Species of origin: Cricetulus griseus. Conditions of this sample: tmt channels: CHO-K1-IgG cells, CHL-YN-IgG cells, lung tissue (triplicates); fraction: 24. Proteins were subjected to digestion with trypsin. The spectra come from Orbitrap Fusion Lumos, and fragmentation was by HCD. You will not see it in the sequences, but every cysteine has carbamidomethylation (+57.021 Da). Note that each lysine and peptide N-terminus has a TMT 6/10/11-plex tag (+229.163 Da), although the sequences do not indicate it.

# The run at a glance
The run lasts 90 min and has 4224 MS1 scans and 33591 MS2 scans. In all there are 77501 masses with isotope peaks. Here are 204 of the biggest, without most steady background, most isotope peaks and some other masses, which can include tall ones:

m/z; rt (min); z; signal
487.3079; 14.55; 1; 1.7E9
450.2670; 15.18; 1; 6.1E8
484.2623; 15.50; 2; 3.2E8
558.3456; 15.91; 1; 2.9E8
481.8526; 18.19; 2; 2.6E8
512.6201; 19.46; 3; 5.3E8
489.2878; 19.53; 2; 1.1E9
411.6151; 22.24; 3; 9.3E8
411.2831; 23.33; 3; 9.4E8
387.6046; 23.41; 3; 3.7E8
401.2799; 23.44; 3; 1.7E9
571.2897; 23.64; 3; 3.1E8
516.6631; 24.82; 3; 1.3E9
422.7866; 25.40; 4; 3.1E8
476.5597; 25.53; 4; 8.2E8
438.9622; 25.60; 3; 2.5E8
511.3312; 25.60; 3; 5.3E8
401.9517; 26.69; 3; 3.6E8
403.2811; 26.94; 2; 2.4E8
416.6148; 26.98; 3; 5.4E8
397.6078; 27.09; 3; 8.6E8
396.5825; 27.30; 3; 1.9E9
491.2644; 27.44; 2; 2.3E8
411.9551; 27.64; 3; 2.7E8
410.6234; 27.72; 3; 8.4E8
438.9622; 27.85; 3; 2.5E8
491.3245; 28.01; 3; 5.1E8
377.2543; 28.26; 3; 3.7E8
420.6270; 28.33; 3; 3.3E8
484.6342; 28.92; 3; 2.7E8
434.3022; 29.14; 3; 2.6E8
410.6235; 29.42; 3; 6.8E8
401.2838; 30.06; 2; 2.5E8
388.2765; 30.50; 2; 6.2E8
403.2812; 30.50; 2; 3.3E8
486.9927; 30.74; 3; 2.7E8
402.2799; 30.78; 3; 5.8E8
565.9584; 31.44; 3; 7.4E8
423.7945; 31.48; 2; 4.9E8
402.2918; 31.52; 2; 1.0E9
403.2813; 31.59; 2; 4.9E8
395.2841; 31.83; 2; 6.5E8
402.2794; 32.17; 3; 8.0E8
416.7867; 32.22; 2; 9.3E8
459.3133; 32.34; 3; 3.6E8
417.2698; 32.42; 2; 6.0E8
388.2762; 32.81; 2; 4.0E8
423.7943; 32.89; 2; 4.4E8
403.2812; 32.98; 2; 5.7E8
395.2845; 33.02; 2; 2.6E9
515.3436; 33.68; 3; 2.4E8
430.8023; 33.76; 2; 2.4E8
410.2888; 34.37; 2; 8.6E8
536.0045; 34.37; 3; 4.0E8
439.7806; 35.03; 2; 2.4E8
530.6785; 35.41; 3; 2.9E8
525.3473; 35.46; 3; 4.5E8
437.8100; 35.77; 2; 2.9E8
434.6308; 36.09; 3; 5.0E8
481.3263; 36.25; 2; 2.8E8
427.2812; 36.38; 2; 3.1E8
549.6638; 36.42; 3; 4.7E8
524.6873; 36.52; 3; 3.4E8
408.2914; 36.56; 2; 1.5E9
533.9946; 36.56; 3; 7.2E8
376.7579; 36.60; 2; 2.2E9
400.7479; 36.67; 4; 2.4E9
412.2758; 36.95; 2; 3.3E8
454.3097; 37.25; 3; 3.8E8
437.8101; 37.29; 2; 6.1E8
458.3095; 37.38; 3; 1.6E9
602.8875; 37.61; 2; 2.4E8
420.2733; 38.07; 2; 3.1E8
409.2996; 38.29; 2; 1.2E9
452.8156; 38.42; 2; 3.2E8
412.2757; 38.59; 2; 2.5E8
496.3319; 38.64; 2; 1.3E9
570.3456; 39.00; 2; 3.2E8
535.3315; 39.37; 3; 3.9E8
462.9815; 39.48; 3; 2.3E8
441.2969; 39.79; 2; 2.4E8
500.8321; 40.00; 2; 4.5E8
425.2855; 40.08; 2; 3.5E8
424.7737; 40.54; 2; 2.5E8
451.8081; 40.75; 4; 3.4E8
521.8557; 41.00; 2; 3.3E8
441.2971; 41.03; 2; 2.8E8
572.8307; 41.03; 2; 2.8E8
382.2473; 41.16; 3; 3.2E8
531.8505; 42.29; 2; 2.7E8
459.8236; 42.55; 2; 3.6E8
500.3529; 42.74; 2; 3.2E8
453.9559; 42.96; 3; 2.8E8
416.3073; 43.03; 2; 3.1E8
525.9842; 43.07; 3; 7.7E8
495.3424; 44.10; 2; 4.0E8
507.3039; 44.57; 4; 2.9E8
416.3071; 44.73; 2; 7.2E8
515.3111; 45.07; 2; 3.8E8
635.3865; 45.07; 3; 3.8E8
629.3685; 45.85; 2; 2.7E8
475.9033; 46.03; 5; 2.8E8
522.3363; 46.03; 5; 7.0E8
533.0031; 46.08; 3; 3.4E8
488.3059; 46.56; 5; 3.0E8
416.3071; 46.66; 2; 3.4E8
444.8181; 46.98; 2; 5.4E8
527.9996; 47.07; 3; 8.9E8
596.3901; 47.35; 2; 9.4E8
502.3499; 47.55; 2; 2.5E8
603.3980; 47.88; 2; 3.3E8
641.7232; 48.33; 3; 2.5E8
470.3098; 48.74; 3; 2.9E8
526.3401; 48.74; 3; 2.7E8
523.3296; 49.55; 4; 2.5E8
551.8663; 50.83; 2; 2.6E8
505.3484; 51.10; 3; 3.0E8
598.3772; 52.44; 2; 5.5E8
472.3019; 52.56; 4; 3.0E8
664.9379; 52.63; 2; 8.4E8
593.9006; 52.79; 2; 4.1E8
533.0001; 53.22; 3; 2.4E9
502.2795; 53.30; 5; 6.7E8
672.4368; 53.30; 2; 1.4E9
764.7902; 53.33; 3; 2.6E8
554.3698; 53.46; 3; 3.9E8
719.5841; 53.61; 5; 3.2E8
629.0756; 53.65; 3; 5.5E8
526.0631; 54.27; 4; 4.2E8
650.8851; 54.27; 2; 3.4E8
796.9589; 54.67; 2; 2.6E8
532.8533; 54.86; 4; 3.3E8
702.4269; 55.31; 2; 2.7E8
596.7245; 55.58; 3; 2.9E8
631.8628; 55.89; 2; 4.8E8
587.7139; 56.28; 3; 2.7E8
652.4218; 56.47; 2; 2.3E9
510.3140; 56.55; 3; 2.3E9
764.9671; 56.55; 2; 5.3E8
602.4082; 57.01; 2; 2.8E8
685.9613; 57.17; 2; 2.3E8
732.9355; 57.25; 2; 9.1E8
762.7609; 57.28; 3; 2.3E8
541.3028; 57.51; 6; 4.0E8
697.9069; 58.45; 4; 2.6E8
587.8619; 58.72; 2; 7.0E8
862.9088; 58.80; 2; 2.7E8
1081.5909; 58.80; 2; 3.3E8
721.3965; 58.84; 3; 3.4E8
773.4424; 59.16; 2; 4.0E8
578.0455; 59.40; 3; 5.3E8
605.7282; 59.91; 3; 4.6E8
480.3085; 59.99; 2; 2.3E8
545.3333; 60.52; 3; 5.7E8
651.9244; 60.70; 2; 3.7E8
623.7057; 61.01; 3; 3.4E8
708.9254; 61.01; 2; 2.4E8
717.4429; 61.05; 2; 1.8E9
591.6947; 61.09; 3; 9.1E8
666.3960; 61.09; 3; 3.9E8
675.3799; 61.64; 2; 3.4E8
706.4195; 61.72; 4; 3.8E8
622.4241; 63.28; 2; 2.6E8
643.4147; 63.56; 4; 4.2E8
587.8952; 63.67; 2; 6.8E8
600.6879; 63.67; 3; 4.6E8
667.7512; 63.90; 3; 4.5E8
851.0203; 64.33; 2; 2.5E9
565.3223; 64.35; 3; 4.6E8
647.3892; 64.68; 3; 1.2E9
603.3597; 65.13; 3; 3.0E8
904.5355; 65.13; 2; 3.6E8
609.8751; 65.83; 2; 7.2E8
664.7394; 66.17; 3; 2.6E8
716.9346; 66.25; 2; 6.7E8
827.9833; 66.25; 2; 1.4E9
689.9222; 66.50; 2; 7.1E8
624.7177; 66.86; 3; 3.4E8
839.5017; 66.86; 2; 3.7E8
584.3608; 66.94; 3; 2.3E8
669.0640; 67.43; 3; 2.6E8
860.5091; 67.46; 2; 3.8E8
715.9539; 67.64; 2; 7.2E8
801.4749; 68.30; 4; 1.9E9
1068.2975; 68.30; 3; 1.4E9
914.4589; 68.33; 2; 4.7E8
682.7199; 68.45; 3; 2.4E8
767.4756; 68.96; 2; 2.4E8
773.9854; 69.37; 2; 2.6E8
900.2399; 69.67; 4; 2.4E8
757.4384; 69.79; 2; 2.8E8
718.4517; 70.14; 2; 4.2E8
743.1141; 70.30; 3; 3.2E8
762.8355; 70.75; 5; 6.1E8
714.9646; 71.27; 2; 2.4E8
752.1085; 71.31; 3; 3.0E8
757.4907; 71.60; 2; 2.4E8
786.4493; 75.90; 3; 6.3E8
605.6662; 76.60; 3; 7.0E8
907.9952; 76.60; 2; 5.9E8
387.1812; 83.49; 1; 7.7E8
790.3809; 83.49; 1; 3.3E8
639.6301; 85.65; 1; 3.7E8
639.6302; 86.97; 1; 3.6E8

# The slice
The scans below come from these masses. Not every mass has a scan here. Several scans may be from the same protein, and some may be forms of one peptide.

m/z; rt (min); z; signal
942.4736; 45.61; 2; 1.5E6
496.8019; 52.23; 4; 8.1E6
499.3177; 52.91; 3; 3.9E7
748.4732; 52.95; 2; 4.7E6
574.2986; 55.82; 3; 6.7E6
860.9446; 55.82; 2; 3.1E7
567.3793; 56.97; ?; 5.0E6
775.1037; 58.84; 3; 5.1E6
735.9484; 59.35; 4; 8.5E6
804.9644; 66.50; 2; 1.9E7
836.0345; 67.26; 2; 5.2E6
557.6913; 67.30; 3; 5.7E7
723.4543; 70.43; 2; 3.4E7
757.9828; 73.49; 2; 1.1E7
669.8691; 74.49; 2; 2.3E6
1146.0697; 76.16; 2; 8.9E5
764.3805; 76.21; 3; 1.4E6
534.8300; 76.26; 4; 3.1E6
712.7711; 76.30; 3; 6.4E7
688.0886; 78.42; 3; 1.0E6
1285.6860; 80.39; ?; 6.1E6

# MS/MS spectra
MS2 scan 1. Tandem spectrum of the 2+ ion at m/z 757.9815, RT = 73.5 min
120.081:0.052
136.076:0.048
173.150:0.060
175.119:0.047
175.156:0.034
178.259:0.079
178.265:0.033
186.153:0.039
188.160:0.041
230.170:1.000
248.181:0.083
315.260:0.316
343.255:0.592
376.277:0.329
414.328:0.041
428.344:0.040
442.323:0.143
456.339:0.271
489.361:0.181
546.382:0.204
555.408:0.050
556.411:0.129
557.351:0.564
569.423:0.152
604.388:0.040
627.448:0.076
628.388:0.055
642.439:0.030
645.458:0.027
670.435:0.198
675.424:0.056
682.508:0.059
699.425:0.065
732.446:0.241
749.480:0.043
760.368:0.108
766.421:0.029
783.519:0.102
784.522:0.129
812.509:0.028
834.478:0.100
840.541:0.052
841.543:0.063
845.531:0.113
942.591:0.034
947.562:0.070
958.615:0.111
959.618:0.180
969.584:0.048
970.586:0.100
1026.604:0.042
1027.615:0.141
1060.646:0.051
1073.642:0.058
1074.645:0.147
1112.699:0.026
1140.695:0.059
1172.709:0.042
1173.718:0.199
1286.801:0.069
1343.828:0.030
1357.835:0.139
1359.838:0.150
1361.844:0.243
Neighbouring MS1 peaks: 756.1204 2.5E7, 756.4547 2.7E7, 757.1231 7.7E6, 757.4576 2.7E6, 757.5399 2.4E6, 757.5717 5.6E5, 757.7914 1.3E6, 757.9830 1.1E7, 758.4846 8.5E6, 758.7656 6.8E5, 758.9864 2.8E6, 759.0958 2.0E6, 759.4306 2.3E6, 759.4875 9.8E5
Marked peaks:
230.170 cleaved tag
315.260 a1
343.255 b1
376.277 y1
414.328 a2
442.323 b2
489.361 y2
546.382 y3
557.351 b3
642.439 a4
670.435 b4
675.424 y4
732.446 y5
783.519 b5
840.541 b6
845.531 y6
958.615 y7
969.584 b7
1026.604 b8
1073.642 y8
1172.709 y9
Putative peptide: LVDLLGEGLK
Match probability: 0.99
From: Arginine--tRNA ligase, cytoplasmic (RARS1, P37880)

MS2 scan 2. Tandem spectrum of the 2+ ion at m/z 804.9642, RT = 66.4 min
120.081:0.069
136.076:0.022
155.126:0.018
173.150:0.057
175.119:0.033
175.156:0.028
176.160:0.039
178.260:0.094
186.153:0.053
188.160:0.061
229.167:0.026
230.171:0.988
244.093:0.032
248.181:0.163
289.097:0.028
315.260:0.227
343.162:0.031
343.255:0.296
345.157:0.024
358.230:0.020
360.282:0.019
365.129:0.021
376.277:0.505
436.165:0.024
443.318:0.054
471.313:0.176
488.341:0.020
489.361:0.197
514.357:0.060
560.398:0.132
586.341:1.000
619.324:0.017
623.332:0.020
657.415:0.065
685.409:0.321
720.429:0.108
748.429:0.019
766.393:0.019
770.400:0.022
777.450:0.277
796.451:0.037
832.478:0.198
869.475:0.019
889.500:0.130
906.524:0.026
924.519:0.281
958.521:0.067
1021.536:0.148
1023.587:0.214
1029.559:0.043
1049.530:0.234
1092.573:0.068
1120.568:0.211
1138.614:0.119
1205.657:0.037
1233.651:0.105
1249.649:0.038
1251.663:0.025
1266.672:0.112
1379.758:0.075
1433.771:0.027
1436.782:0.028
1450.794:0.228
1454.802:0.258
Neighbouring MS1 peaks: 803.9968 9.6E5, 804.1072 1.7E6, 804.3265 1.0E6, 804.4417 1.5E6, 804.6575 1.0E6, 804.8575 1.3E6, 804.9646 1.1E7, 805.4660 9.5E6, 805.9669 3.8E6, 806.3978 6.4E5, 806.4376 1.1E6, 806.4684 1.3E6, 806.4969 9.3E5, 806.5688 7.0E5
Marked peaks:
120.081 imm. F
230.171 cleaved tag
244.093 QD internal
289.097 GCA internal
315.260 a1
343.162 QDV internal
343.255 b1
345.157 CAI internal
365.129 FGC internal
376.277 y1
436.165 FGCA internal
443.318 a2
471.313 b2
489.361 y2
560.398 y3
586.341 b3
657.415 a4
685.409 b4
720.429 y4
777.450 y5
796.451 prec-NH3++
832.478 b5
889.500 b6
924.519 y6
1021.536 a7
1023.587 y7
1049.530 b7
1092.573 a8
1120.568 b8
1138.614 y8
1205.657 a9
1233.651 b9
1249.649 y9-NH3
1266.672 y9
Putative peptide: LQDVFGCAIK
Match probability: 0.99
From: Arginine--tRNA ligase, cytoplasmic (RARS1, P37880)

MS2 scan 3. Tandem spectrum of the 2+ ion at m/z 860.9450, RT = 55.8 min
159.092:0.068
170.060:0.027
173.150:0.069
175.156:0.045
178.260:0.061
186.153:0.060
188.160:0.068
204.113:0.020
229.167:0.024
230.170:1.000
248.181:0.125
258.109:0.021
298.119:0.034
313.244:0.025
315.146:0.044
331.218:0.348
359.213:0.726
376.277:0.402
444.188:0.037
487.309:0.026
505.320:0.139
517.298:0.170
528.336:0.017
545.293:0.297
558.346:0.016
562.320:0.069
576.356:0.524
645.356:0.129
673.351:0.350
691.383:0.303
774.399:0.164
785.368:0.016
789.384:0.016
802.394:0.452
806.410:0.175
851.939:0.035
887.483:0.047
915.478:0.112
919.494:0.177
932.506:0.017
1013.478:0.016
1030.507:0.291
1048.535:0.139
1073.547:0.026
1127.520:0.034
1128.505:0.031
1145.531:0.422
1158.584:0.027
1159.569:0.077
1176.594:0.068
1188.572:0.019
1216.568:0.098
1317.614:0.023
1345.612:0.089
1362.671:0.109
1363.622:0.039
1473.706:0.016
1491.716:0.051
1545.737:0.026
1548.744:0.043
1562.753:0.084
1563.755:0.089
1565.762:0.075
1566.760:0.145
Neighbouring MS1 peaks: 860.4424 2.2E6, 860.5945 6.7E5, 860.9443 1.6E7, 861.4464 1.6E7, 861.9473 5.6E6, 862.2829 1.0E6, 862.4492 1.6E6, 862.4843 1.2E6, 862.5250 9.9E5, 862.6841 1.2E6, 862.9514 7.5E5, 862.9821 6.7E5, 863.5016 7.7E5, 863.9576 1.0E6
Marked peaks:
159.092 imm. W
230.170 cleaved tag
258.109 QE internal
315.146 WQ internal
331.218 a1
359.213 b1
376.277 y1
444.188 WQE internal
487.309 y2-H2O
505.320 y2
517.298 a2
545.293 b2
558.346 y3-H2O
576.356 y3
645.356 a3
673.351 b3
691.383 y4
774.399 a4
785.368 b4-NH3
789.384 y5-NH3
802.394 b4
806.410 y5
851.939 prec-H2O++
887.483 a5
915.478 b5
919.494 y6
1013.478 b6-NH3
1030.507 b6
1048.535 y7
1127.520 b7-H2O
1128.505 b7-NH3
1145.531 b7
1158.584 y8-H2O
1159.569 y8-NH3
1176.594 y8
1188.572 a8
1216.568 b8
1317.614 a9
1345.612 b9
1362.671 y9
Putative peptide: EWQELDDAEK
Match probability: 0.99
From: 26S proteasome non-ATPase regulatory subunit 2 (Psmd2, A0A061IBI6)

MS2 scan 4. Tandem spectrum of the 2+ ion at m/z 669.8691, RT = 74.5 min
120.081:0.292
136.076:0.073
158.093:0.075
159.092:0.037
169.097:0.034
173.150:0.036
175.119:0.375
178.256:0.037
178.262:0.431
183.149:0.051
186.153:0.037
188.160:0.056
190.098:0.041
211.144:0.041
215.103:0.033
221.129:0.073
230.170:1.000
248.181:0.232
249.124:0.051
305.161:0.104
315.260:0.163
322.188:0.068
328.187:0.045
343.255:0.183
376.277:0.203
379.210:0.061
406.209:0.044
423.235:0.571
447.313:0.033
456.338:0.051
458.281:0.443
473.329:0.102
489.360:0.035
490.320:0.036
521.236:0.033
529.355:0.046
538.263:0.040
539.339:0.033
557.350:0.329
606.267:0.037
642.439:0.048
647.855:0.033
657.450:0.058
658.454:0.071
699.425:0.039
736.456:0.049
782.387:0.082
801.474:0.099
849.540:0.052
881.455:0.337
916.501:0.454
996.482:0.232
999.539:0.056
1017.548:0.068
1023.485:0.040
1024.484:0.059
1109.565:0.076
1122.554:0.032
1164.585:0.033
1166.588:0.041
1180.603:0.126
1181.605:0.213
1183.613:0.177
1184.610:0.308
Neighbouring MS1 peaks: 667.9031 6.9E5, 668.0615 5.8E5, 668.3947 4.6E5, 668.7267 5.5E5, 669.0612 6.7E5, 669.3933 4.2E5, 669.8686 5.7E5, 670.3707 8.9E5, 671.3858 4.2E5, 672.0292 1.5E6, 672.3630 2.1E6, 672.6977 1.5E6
Marked peaks:
120.081 imm. F
158.093 y1-NH3
175.119 y1
215.103 DV internal
221.129 TF-CO internal
230.170 cleaved tag
249.124 TF internal
305.161 y2-NH3
315.260 a1
322.188 y2
328.187 DVL internal
343.255 b1
406.209 y3-NH3
423.235 y3
458.281 b2
521.236 y4-NH3
529.355 a3
538.263 y4
539.339 b3-H2O
557.350 b3
782.387 y6
801.474 b5
881.455 y7
916.501 b6
996.482 y8
999.539 b7-H2O
1017.548 b7
Putative peptide: IDVLMDTFR
Match probability: 0.99
From: Activating signal cointegrator 1 complex subunit 1 (Ascc1, A0A9J7F137)

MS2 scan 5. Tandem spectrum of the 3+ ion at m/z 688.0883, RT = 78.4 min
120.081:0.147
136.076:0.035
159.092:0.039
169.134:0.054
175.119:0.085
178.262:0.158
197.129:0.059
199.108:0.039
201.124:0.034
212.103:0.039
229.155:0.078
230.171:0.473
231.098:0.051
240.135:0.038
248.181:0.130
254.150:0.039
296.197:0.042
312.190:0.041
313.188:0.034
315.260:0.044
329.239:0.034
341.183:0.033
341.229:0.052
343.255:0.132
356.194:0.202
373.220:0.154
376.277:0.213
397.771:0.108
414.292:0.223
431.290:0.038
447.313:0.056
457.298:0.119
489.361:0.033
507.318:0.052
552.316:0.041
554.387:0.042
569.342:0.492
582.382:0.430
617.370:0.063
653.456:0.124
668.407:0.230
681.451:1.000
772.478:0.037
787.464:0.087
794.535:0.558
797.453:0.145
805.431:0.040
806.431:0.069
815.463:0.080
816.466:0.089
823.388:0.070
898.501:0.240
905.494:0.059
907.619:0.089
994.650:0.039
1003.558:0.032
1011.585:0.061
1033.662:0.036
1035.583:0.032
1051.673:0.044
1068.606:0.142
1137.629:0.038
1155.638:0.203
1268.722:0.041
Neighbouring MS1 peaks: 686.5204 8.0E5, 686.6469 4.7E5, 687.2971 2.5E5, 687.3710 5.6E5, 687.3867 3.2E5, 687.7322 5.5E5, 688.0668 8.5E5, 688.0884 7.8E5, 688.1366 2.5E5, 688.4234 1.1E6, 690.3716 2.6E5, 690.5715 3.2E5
Marked peaks:
169.134 VP-CO internal
175.119 y1
197.129 VP internal
199.108 PT internal
201.124 LS internal
230.171 cleaved tag
231.098 TE internal
240.135 APA internal
296.197 VPV internal
315.260 a1
343.255 b1
356.194 y3-NH3
373.220 y3
414.292 b2
552.316 y5-NH3
554.387 a4
569.342 y5
582.382 b4
653.456 a5
668.407 y6
681.451 b5
794.535 b6
797.453 y7
816.466 y16-NH3++
898.501 y8
907.619 b7
994.650 b8
1011.585 y9
1033.662 b9-H2O
1051.673 b9
1068.606 y10
1137.629 y11-H2O
1155.638 y11
1268.722 y12
Putative peptide: LAPAVLLSGLTEVPVPTR
Match probability: 0.99
From: Anion exchange protein (Slc4a7, A0A9J7F1C7)

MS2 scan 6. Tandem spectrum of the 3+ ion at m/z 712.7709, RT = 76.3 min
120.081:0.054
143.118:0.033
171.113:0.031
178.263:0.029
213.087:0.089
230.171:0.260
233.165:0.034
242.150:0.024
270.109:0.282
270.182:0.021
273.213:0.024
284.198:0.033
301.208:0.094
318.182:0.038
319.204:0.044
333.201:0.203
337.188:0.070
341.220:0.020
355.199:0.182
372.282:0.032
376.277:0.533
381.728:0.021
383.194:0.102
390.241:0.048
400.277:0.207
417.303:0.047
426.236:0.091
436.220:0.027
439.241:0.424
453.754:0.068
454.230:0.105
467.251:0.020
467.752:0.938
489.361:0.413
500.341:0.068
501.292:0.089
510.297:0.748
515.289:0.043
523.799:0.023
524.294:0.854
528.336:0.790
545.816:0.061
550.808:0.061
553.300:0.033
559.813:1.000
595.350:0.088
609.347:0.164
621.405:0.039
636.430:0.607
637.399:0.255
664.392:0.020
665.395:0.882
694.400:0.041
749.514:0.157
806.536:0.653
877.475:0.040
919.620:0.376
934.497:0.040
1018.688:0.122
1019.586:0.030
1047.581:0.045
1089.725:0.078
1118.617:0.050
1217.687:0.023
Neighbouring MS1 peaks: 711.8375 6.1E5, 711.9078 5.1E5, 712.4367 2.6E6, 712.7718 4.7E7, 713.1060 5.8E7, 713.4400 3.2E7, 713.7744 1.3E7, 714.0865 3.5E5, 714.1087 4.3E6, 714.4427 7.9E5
Marked peaks:
120.081 imm. F
143.118 GL-CO internal
171.113 GL internal
213.087 PD internal
230.171 cleaved tag
242.150 GLA internal
270.109 PDG internal
270.182 VLG internal
273.213 a1
284.198 LAV internal
301.208 b1
318.182 GIF internal
333.201 b4++
341.220 GLAV internal
372.282 a2
376.277 y1
381.728 b5++
383.194 PDGL internal
400.277 b2
439.241 b6++
454.230 PDGLA internal
467.752 b7++
489.361 y2
500.341 a3
515.289 b8-H2O++
524.294 b8++
528.336 b3
550.808 b9-H2O++
553.300 PDGLAV internal
559.813 b9++
609.347 b10++
636.430 y3
637.399 a4
665.395 b4
694.400 b12++
749.514 y4
806.536 y5
877.475 b6
919.620 y6
934.497 b7
1018.688 y7
1019.586 a8
1047.581 b8
1089.725 y8
1118.617 b9
1217.687 b10
Putative peptide: AVQHPDGLAVLGIFLK
Match probability: 0.99
From: Carbonic anhydrase (Ca2, A0A061IHW5)

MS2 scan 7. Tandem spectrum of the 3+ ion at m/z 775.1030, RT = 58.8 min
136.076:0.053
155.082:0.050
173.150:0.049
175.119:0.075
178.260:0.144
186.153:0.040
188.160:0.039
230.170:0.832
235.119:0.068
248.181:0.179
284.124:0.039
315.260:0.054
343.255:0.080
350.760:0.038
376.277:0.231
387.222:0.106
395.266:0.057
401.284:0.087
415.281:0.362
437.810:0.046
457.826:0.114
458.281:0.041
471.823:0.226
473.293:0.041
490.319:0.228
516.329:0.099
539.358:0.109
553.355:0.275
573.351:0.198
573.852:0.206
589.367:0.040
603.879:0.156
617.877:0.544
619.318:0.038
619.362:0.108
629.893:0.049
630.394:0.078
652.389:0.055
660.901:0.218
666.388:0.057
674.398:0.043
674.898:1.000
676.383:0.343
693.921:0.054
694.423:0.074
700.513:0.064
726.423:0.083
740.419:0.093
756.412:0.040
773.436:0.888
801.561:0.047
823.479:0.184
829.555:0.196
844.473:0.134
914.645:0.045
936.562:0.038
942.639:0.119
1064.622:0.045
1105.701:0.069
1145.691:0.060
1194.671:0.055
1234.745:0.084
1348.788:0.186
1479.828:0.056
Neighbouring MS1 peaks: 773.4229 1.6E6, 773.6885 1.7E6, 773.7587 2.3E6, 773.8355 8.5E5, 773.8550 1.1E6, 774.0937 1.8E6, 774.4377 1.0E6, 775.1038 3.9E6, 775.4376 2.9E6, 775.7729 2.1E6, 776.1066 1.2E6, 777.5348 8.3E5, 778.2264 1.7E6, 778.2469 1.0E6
Marked peaks:
136.076 imm. Y
155.082 PG internal
230.170 cleaved tag
284.124 PGE internal
315.260 a1
343.255 b1
350.760 b2++
376.277 y1
387.222 y5++
415.281 b3++
471.823 b4++
473.293 y2-NH3
490.319 y2
553.355 b5++
617.877 b6++
619.362 y3
666.388 b7-NH3++
674.898 b7++
676.383 y4
700.513 b2
740.419 b8++
756.412 y5-NH3
773.436 y5
801.561 a3
829.555 b3
844.473 y6
914.645 a4
942.639 b4
1105.701 b5
1234.745 b6
1348.788 b7
1479.828 b8
Putative peptide: LKEIYENMAPGENK
Match probability: 0.99
From: 26S proteasome non-ATPase regulatory subunit 2 (Psmd2, A0A061IBI6)

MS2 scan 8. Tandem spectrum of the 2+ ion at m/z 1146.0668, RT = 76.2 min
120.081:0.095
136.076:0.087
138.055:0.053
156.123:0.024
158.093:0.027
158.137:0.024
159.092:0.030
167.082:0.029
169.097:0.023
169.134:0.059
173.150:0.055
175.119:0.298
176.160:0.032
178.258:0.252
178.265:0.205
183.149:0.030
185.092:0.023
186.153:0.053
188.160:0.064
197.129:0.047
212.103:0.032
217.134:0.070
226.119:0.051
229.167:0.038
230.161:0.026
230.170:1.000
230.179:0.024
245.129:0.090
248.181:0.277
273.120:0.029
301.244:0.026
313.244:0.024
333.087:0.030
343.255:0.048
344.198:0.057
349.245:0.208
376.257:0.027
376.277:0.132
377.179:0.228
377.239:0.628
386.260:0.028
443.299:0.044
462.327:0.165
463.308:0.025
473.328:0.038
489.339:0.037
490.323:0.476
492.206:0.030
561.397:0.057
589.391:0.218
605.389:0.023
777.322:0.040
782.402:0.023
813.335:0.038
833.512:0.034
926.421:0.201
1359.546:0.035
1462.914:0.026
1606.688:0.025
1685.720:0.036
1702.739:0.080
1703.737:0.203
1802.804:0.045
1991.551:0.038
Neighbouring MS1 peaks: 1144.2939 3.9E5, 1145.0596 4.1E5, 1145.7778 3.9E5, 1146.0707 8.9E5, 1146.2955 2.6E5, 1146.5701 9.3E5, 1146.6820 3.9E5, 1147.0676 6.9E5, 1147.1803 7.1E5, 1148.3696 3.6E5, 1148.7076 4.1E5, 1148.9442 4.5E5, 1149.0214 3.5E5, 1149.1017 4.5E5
Marked peaks:
120.081 imm. F
136.076 imm. Y
158.093 y1-NH3
169.134 VP-CO internal
175.119 y1
197.129 VP internal
217.134 PF-CO internal
230.170 cleaved tag
245.129 PF internal
273.120 y2-NH3
333.087 CGD internal
344.198 VPF internal
349.245 a1
377.179 y3
377.239 b1
462.327 a2
490.323 b2
492.206 y4
561.397 a3
589.391 b3
813.335 y7
833.512 b5
926.421 y8
1359.546 y12
1685.720 y15-NH3
1702.739 y15
Putative peptide: FIVPFVTCGDLSAYDSDR
Match probability: 0.99
From: Putative tRNA (cytidine(32)/guanosine(34)-2'-O)-methyltransferase (FTSJ1, A0A061I111)

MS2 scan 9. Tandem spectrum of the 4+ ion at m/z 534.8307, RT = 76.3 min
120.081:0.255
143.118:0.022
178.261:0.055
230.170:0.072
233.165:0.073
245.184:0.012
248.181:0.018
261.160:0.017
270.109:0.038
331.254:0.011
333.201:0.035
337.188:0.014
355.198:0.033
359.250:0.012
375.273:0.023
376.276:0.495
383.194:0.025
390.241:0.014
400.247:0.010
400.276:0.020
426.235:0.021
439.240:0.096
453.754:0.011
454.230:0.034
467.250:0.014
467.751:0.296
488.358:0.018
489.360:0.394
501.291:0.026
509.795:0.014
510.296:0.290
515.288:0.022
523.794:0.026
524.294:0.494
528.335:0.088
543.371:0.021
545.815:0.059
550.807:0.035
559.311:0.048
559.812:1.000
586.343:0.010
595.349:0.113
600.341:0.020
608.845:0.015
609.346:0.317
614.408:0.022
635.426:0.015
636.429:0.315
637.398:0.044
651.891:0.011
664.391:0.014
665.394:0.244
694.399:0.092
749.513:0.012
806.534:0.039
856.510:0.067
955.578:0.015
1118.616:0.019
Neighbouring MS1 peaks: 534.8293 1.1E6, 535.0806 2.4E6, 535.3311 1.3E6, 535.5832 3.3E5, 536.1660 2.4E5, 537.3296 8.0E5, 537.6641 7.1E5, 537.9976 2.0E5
Same neutral mass as scan 6, at another charge and at about the same time. Shared peaks include that scan's b9++, b10++, b12++, y1, y2, y3, y4 and y5.
Marked peaks:
120.081 imm. F
230.170 cleaved tag
233.165 IF-CO internal
245.184 y2++
261.160 IF internal
270.109 PDG internal
333.201 b4++
359.250 y1-NH3
376.276 y1
383.194 PDGL internal
400.276 b2
439.240 b6++
454.230 PDGLA internal
467.751 b7++
489.360 y2
515.288 b8-H2O++
524.294 b8++
528.335 b3
550.807 b9-H2O++
559.812 b9++
600.341 b10-H2O++
609.346 b10++
636.429 y3
637.398 a4
665.394 b4
694.399 b12++
749.513 y4
806.534 y5
1118.616 b9
Putative peptide: AVQHPDGLAVLGIFLK
Match probability: 0.99
From: Carbonic anhydrase (Ca2, A0A061IHW5)

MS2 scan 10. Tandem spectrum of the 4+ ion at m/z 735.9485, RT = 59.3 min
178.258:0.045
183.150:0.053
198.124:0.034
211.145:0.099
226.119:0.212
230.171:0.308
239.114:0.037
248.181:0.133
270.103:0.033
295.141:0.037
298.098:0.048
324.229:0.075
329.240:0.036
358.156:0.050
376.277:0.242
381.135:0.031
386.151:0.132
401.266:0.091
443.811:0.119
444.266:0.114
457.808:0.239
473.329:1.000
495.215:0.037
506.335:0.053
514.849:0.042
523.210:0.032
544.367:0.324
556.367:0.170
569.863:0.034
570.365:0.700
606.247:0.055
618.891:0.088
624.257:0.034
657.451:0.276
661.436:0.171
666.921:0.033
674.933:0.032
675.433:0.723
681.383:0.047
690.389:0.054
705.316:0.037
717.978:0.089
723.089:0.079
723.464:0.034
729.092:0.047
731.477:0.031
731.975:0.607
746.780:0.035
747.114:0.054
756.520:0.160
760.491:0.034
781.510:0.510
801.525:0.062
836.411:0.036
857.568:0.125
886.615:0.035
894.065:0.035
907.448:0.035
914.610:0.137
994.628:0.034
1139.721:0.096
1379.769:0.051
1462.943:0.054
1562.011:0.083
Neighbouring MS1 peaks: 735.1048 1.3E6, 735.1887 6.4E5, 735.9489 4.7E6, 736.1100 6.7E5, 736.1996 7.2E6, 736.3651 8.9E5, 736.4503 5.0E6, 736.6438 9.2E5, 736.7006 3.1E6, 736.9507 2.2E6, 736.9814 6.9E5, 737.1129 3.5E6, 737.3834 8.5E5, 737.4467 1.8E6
Marked peaks:
183.150 LP-CO internal
198.124 PQ-CO internal
211.145 LP internal
226.119 PQ internal
230.171 cleaved tag
239.114 HT internal
270.103 CH-CO internal
298.098 CH internal
324.229 PLI internal
329.240 b1
376.277 y1
386.151 PQC internal
401.266 b3++
444.266 b2
457.808 b4++
473.329 y2
506.335 b5++
523.210 PQCH internal
544.367 y3
570.365 b6++
618.891 b7++
624.257 PQCHT internal
657.451 y4
666.921 b8-NH3++
675.433 b8++
681.383 y10-H2O++
690.389 y10++
723.464 b9-NH3++
729.092 b15+++
731.975 b9++
756.520 y5
781.510 b10++
801.525 b3
857.568 y6
886.615 a4
894.065 b12++
914.610 b4
994.628 y7
1139.721 b6
1379.769 y10
1462.943 b9
1562.011 b10
Putative peptide: VDKLPQPLIVPQCHTVLAPK
Match probability: 0.99
From: Putative tRNA (cytidine(32)/guanosine(34)-2'-O)-methyltransferase (FTSJ1, A0A061I111)

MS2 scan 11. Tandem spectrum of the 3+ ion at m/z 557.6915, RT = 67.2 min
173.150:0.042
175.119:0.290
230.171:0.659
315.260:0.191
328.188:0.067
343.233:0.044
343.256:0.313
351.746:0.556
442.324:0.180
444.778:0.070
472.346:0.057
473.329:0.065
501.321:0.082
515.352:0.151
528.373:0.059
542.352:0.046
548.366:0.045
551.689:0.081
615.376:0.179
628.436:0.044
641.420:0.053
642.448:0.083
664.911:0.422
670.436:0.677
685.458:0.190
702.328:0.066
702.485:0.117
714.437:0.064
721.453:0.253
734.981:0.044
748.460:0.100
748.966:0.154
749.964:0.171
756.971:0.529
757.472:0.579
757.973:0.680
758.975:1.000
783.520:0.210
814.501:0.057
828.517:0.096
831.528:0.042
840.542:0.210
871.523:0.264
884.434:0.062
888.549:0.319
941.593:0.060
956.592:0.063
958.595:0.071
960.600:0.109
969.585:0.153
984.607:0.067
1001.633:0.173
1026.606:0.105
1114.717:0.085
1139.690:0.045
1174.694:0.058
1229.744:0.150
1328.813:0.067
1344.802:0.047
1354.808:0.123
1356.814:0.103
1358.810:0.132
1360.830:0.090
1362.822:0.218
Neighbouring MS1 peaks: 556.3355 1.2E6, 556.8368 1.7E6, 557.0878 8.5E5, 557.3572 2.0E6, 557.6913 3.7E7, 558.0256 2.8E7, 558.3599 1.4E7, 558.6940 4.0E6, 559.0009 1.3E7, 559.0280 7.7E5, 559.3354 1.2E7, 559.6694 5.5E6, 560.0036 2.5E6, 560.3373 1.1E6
Relative to scan 1, this peptide measures about 156.10 Da heavier. The peaks in common include scan 1's b1, b2, b4, b5, b6, b7 and b8. Moved by the same mass: scan 1's y3 to 702.485 (y4 here), y4 to 831.528 (y5 here), y5 to 888.549 (y6 here), y6 to 1001.633 (y7 here), y7 to 1114.717 (y8 here).
Marked peaks:
175.119 y1
230.171 cleaved tag
315.260 a1
328.188 VDL internal
343.233 y4-NH3++
343.256 b1
351.746 y4++
442.324 b2
444.778 y6++
501.321 y7++
515.352 y2-NH3
528.373 GLK internal
551.689 prec-H2O+++
615.376 y9++
628.436 y3-NH3
664.911 y10++
670.436 b4
685.458 y4-NH3
702.485 y4
783.520 b5
814.501 y5-NH3
831.528 y5
840.542 b6
871.523 y6-NH3
888.549 y6
941.593 a7
969.585 b7
984.607 y7-NH3
1001.633 y7
1026.606 b8
1114.717 y8
1139.690 b9
1229.744 y9
1328.813 y10
Putative peptide: LVDLLGEGLKR
Match probability: 0.99
From: Arginine--tRNA ligase, cytoplasmic (RARS1, P37880)

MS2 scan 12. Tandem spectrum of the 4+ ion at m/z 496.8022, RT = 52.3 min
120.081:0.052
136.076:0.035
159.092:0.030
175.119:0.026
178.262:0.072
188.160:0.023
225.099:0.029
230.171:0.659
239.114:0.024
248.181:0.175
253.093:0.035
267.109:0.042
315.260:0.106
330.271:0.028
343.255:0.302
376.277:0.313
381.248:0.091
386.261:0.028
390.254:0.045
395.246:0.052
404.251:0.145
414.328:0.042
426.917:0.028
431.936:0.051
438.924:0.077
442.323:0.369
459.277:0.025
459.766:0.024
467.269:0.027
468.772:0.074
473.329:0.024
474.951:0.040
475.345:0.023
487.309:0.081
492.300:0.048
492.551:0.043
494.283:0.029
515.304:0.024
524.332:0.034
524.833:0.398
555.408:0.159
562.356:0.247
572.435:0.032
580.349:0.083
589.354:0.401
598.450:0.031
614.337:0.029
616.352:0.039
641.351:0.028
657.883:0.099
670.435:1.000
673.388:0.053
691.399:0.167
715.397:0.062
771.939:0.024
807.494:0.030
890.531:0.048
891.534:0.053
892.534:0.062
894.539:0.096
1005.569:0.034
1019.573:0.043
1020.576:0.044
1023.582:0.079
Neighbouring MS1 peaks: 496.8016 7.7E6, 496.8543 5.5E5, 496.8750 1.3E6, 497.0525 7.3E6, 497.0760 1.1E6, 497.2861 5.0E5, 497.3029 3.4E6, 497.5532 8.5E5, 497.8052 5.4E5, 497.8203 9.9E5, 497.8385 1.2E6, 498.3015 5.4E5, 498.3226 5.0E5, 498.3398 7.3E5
Marked peaks:
159.092 imm. W
225.099 DH-CO internal
230.171 cleaved tag
239.114 HE-CO internal
253.093 DH internal
267.109 HE internal
315.260 a1
343.255 b1
376.277 y1
395.246 b5-H2O++
404.251 b5++
414.328 a2
431.936 b7+++
438.924 y6+++
442.323 b2
459.766 b6-H2O++
468.772 b6++
474.951 b8+++
487.309 EK internal
492.300 prec-H2O++++
492.551 prec-NH3++++
524.833 y4++
555.408 b3
562.356 y2
580.349 y5-H2O++
589.354 y5++
616.352 EKE internal
657.883 y6++
670.435 b4
673.388 y3-H2O
691.399 y3
715.397 y7++
771.939 y8++
807.494 b5
Putative peptide: IVLDHEKEWK
Match probability: 0.99
From: Arginine--tRNA ligase, cytoplasmic (RARS1, P37880)

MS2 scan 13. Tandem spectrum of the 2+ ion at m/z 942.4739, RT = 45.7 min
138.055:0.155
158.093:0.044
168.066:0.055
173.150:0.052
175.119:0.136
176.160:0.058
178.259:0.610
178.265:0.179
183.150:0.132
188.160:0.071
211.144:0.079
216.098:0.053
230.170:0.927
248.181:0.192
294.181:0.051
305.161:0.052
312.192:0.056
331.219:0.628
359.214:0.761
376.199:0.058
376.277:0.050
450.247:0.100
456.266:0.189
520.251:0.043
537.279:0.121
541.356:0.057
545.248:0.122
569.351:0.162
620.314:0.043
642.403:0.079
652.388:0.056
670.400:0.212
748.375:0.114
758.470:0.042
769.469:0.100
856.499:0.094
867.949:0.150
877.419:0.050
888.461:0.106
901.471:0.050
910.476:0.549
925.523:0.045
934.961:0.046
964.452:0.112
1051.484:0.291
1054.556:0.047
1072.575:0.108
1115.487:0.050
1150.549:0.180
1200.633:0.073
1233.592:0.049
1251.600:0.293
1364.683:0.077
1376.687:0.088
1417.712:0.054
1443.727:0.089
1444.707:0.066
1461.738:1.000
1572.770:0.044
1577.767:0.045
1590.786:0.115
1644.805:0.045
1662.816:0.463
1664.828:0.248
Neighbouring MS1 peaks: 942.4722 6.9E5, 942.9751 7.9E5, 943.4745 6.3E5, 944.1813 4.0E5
Marked peaks:
158.093 y1-NH3
175.119 y1
230.170 cleaved tag
294.181 PIT-H2O internal
305.161 y2-NH3
312.192 PIT internal
331.219 a1
359.214 b1
450.247 y3
456.266 b2
520.251 y4-NH3
537.279 y4
541.356 a3
569.351 b3
620.314 y5-CH4SO
642.403 a4
652.388 b4-H2O
670.400 b4
748.375 y6-CH4SO
769.469 b5
856.499 b6
877.419 y7-CH4SO
910.476 prec-CH4SO++
925.523 b7-H2O
964.452 y8-CH4SO
1051.484 y9-CH4SO
1054.556 b8-H2O
1072.575 b8
1115.487 y9
1150.549 y10-CH4SO
1200.633 b9
1251.600 y11-CH4SO
1364.683 y12-CH4SO
1461.738 y13-CH4SO
Putative peptide: EPITVSSEQM[+15.9949]SQFR
Match probability: 0.99
From: Carbonic anhydrase (Ca2, A0A061IHW5)

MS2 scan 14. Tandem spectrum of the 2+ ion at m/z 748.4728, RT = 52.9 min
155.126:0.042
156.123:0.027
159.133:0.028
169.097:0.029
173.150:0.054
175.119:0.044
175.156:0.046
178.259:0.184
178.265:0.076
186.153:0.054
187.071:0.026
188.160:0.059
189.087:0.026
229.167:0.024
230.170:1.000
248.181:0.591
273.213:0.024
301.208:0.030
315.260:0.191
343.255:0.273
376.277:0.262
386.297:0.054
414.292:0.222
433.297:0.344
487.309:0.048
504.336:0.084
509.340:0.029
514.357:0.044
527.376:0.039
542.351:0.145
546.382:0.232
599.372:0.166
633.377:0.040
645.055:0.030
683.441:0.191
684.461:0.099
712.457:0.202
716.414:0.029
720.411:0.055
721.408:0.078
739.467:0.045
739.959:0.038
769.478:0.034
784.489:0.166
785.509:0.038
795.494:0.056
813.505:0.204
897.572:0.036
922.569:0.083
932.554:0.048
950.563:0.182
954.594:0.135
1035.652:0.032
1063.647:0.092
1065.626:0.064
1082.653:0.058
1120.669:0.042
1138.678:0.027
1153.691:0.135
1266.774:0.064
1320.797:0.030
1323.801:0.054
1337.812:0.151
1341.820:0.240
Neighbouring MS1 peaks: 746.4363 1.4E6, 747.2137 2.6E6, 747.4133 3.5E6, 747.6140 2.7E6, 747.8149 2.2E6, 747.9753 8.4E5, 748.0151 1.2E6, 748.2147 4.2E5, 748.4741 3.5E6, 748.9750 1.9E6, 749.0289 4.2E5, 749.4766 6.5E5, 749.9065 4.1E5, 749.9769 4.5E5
Marked peaks:
230.170 cleaved tag
315.260 a1
343.255 b1
376.277 y1
386.297 a2
414.292 b2
433.297 y2
514.357 a3
542.351 b3
546.382 y3
599.372 b4
683.441 y4
684.461 a5
712.457 b5
739.467 prec-H2O++
739.959 prec-NH3++
784.489 y5
785.509 a6
795.494 b6-H2O
813.505 b6
897.572 y6
922.569 a7
932.554 b7-H2O
950.563 b7
954.594 y7
1035.652 a8
1063.647 b8
1065.626 y8-NH3
1082.653 y8
1120.669 b9
1153.691 y9
Putative peptide: LAQGLTHLGK
Match probability: 0.99
From: 26S proteasome non-ATPase regulatory subunit 2 (Psmd2, A0A061IBI6)

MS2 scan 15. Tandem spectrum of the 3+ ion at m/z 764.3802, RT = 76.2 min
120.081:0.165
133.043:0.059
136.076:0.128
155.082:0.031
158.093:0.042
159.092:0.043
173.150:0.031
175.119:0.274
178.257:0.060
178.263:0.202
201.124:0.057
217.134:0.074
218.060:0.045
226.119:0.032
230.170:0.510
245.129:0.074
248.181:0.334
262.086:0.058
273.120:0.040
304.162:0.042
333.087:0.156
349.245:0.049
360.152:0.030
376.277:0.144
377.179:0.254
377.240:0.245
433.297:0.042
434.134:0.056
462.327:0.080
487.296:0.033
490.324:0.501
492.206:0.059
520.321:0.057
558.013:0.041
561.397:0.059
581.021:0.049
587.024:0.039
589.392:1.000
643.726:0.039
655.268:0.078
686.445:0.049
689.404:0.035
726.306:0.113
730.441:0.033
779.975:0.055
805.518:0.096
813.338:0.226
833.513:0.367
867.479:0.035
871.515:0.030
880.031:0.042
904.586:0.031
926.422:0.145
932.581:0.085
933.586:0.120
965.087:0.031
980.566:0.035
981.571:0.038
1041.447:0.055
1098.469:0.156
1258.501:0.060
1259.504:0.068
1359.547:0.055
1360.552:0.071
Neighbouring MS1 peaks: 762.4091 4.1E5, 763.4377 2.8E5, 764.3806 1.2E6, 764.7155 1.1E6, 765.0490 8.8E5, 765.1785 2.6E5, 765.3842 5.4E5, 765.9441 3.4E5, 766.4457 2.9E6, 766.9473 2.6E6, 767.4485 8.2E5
The same neutral mass as scan 8, at another charge and at about the same time. Recurring here: that scan's b3, b5, y1, y3, y4, y7, y8 and y12.
Marked peaks:
120.081 imm. F
133.043 imm. C(cam)
136.076 imm. Y
158.093 y1-NH3
175.119 y1
201.124 VT internal
217.134 PF-CO internal
218.060 CG internal
230.170 cleaved tag
245.129 PF internal
262.086 TC internal
273.120 y2-NH3
333.087 CGD internal
349.245 a1
360.152 y3-NH3
377.179 y3
377.240 b1
434.134 TCGD internal
462.327 a2
490.324 b2
492.206 y4
561.397 a3
589.392 b3
655.268 y5
686.445 b4
726.306 y6
805.518 a5
813.338 y7
833.513 b5
904.586 a6
926.422 y8
932.581 b6
1041.447 y9
1098.469 y10
1258.501 y11
1259.504 y11 M+1
1359.547 y12
1360.552 y12 M+1
Putative peptide: FIVPFVTCGDLSAYDSDR
Match probability: 0.99
From: Putative tRNA (cytidine(32)/guanosine(34)-2'-O)-methyltransferase (FTSJ1, A0A061I111)

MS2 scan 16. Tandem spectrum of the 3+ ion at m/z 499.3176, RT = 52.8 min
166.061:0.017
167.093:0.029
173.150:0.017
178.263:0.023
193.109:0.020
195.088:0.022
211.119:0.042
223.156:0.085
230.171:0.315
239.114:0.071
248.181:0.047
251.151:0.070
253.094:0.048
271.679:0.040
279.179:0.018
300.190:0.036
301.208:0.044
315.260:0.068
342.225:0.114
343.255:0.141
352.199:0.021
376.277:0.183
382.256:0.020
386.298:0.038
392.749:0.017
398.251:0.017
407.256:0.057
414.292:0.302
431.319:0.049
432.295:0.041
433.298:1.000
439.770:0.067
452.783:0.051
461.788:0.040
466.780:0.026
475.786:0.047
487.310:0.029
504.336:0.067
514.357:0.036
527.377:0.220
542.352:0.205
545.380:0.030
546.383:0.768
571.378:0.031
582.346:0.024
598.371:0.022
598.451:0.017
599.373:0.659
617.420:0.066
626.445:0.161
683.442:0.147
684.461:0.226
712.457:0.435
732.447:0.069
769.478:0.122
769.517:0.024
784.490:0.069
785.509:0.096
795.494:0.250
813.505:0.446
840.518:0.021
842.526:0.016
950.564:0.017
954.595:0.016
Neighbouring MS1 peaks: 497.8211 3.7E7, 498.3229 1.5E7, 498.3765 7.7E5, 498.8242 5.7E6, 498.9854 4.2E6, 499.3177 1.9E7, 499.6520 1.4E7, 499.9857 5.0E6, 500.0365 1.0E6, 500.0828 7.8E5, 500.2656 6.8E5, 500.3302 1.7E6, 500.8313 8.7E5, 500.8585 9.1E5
The same neutral mass as scan 14, in a different charge state and at about the same time. The peaks in common include that scan's b6, b7, y1, y2, y3, y4, y5 and y7.
Marked peaks:
211.119 TH-CO internal
223.156 HL-CO internal
230.171 cleaved tag
239.114 TH internal
251.151 HL internal
315.260 a1
342.225 y4++
343.255 b1
352.199 LTH internal
376.277 y1
386.298 a2
392.749 y5++
414.292 b2
433.298 y2
466.780 b7-H2O++
475.786 b7++
514.357 a3
542.352 b3
546.383 y3
571.378 a4
582.346 b4-NH3
599.373 b4
683.442 y4
684.461 a5
712.457 b5
784.490 y5
785.509 a6
795.494 b6-H2O
813.505 b6
950.564 b7
954.595 y7
Putative peptide: LAQGLTHLGK
Match probability: 0.99
From: 26S proteasome non-ATPase regulatory subunit 2 (Psmd2, A0A061IBI6)

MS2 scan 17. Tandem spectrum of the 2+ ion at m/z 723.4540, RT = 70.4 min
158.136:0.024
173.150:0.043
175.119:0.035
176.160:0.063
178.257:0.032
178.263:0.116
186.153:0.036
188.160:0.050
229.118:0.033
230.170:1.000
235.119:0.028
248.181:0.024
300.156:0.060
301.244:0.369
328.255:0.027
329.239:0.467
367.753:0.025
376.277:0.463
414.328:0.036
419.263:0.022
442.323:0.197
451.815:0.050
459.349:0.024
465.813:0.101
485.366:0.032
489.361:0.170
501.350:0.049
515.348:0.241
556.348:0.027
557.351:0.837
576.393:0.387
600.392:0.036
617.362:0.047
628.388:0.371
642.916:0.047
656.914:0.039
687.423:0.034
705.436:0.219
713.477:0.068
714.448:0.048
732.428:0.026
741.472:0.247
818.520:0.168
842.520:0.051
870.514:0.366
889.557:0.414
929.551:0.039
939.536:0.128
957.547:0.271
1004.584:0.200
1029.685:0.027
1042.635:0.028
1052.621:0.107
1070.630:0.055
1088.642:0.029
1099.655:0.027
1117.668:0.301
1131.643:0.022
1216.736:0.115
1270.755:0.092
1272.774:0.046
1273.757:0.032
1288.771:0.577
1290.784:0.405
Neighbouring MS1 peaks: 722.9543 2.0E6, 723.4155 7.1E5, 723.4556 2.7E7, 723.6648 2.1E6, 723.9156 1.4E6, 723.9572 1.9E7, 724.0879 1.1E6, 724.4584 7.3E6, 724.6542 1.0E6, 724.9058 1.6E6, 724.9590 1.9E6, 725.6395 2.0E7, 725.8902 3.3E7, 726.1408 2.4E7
Marked peaks:
229.118 LD internal
230.170 cleaved tag
300.156 LDA internal
301.244 a1
329.239 b1
376.277 y1
414.328 a2
442.323 b2
489.361 y2
557.351 b3
576.393 y3
600.392 a4
628.388 b4
687.423 y4-H2O
705.436 y4
713.477 a5
714.448 prec-H2O++
741.472 b5
818.520 y5
842.520 a6
870.514 b6
889.557 y6
929.551 a7
939.536 b7-H2O
957.547 b7
1004.584 y7
1042.635 a8
1052.621 b8-H2O
1070.630 b8
1099.655 y8-H2O
1117.668 y8
Putative peptide: VLDALESIK
Match probability: 0.99
From: Carbonic anhydrase (Ca2, A0A061IHW5)

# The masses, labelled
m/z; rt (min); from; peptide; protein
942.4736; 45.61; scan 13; EPITVSSEQM[+15.9949]SQFR; Ca2
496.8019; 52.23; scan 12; IVLDHEKEWK; RARS1
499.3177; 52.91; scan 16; LAQGLTHLGK; Psmd2
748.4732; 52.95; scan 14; LAQGLTHLGK; Psmd2
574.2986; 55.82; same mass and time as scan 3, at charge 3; EWQELDDAEK; Psmd2
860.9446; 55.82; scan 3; EWQELDDAEK; Psmd2
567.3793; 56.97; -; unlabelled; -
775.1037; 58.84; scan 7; LKEIYENMAPGENK; Psmd2
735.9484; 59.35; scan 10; VDKLPQPLIVPQCHTVLAPK; FTSJ1
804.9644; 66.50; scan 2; LQDVFGCAIK; RARS1
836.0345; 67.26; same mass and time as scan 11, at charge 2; LVDLLGEGLKR; RARS1
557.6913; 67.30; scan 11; LVDLLGEGLKR; RARS1
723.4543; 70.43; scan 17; VLDALESIK; Ca2
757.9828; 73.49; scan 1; LVDLLGEGLK; RARS1
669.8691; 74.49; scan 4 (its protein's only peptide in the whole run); IDVLMDTFR; Ascc1 (rests on one peptide)
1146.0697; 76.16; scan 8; FIVPFVTCGDLSAYDSDR; FTSJ1
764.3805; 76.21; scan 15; FIVPFVTCGDLSAYDSDR; FTSJ1
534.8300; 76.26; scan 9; AVQHPDGLAVLGIFLK; Ca2
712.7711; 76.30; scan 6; AVQHPDGLAVLGIFLK; Ca2
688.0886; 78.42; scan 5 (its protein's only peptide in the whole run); LAPAVLLSGLTEVPVPTR; Slc4a7 (rests on one peptide)
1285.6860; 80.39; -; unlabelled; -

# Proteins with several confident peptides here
- Scans 1, 2, 11 and 12: 4 peptides of Arginine--tRNA ligase, cytoplasmic (RARS1, P37880). These scans cover residues 81-90, 463-473 and 565-574 of its 661 residues.
- Scans 3, 7, 14 and 16: 3 peptides of 26S proteasome non-ATPase regulatory subunit 2 (Psmd2, A0A061IBI6). These scans cover residues 106-119, 169-178 and 764-773 of its 908 residues.
- Scans 6, 9, 13 and 17: 3 peptides of Carbonic anhydrase (Ca2, A0A061IHW5). These scans cover residues 133-148, 159-167 and 213-226 of its 260 residues.
- Scans 8, 10 and 15: 2 peptides of Putative tRNA (cytidine(32)/guanosine(34)-2'-O)-methyltransferase (FTSJ1, A0A061I111). These scans cover residues 323-340 and 392-411 of its 422 residues.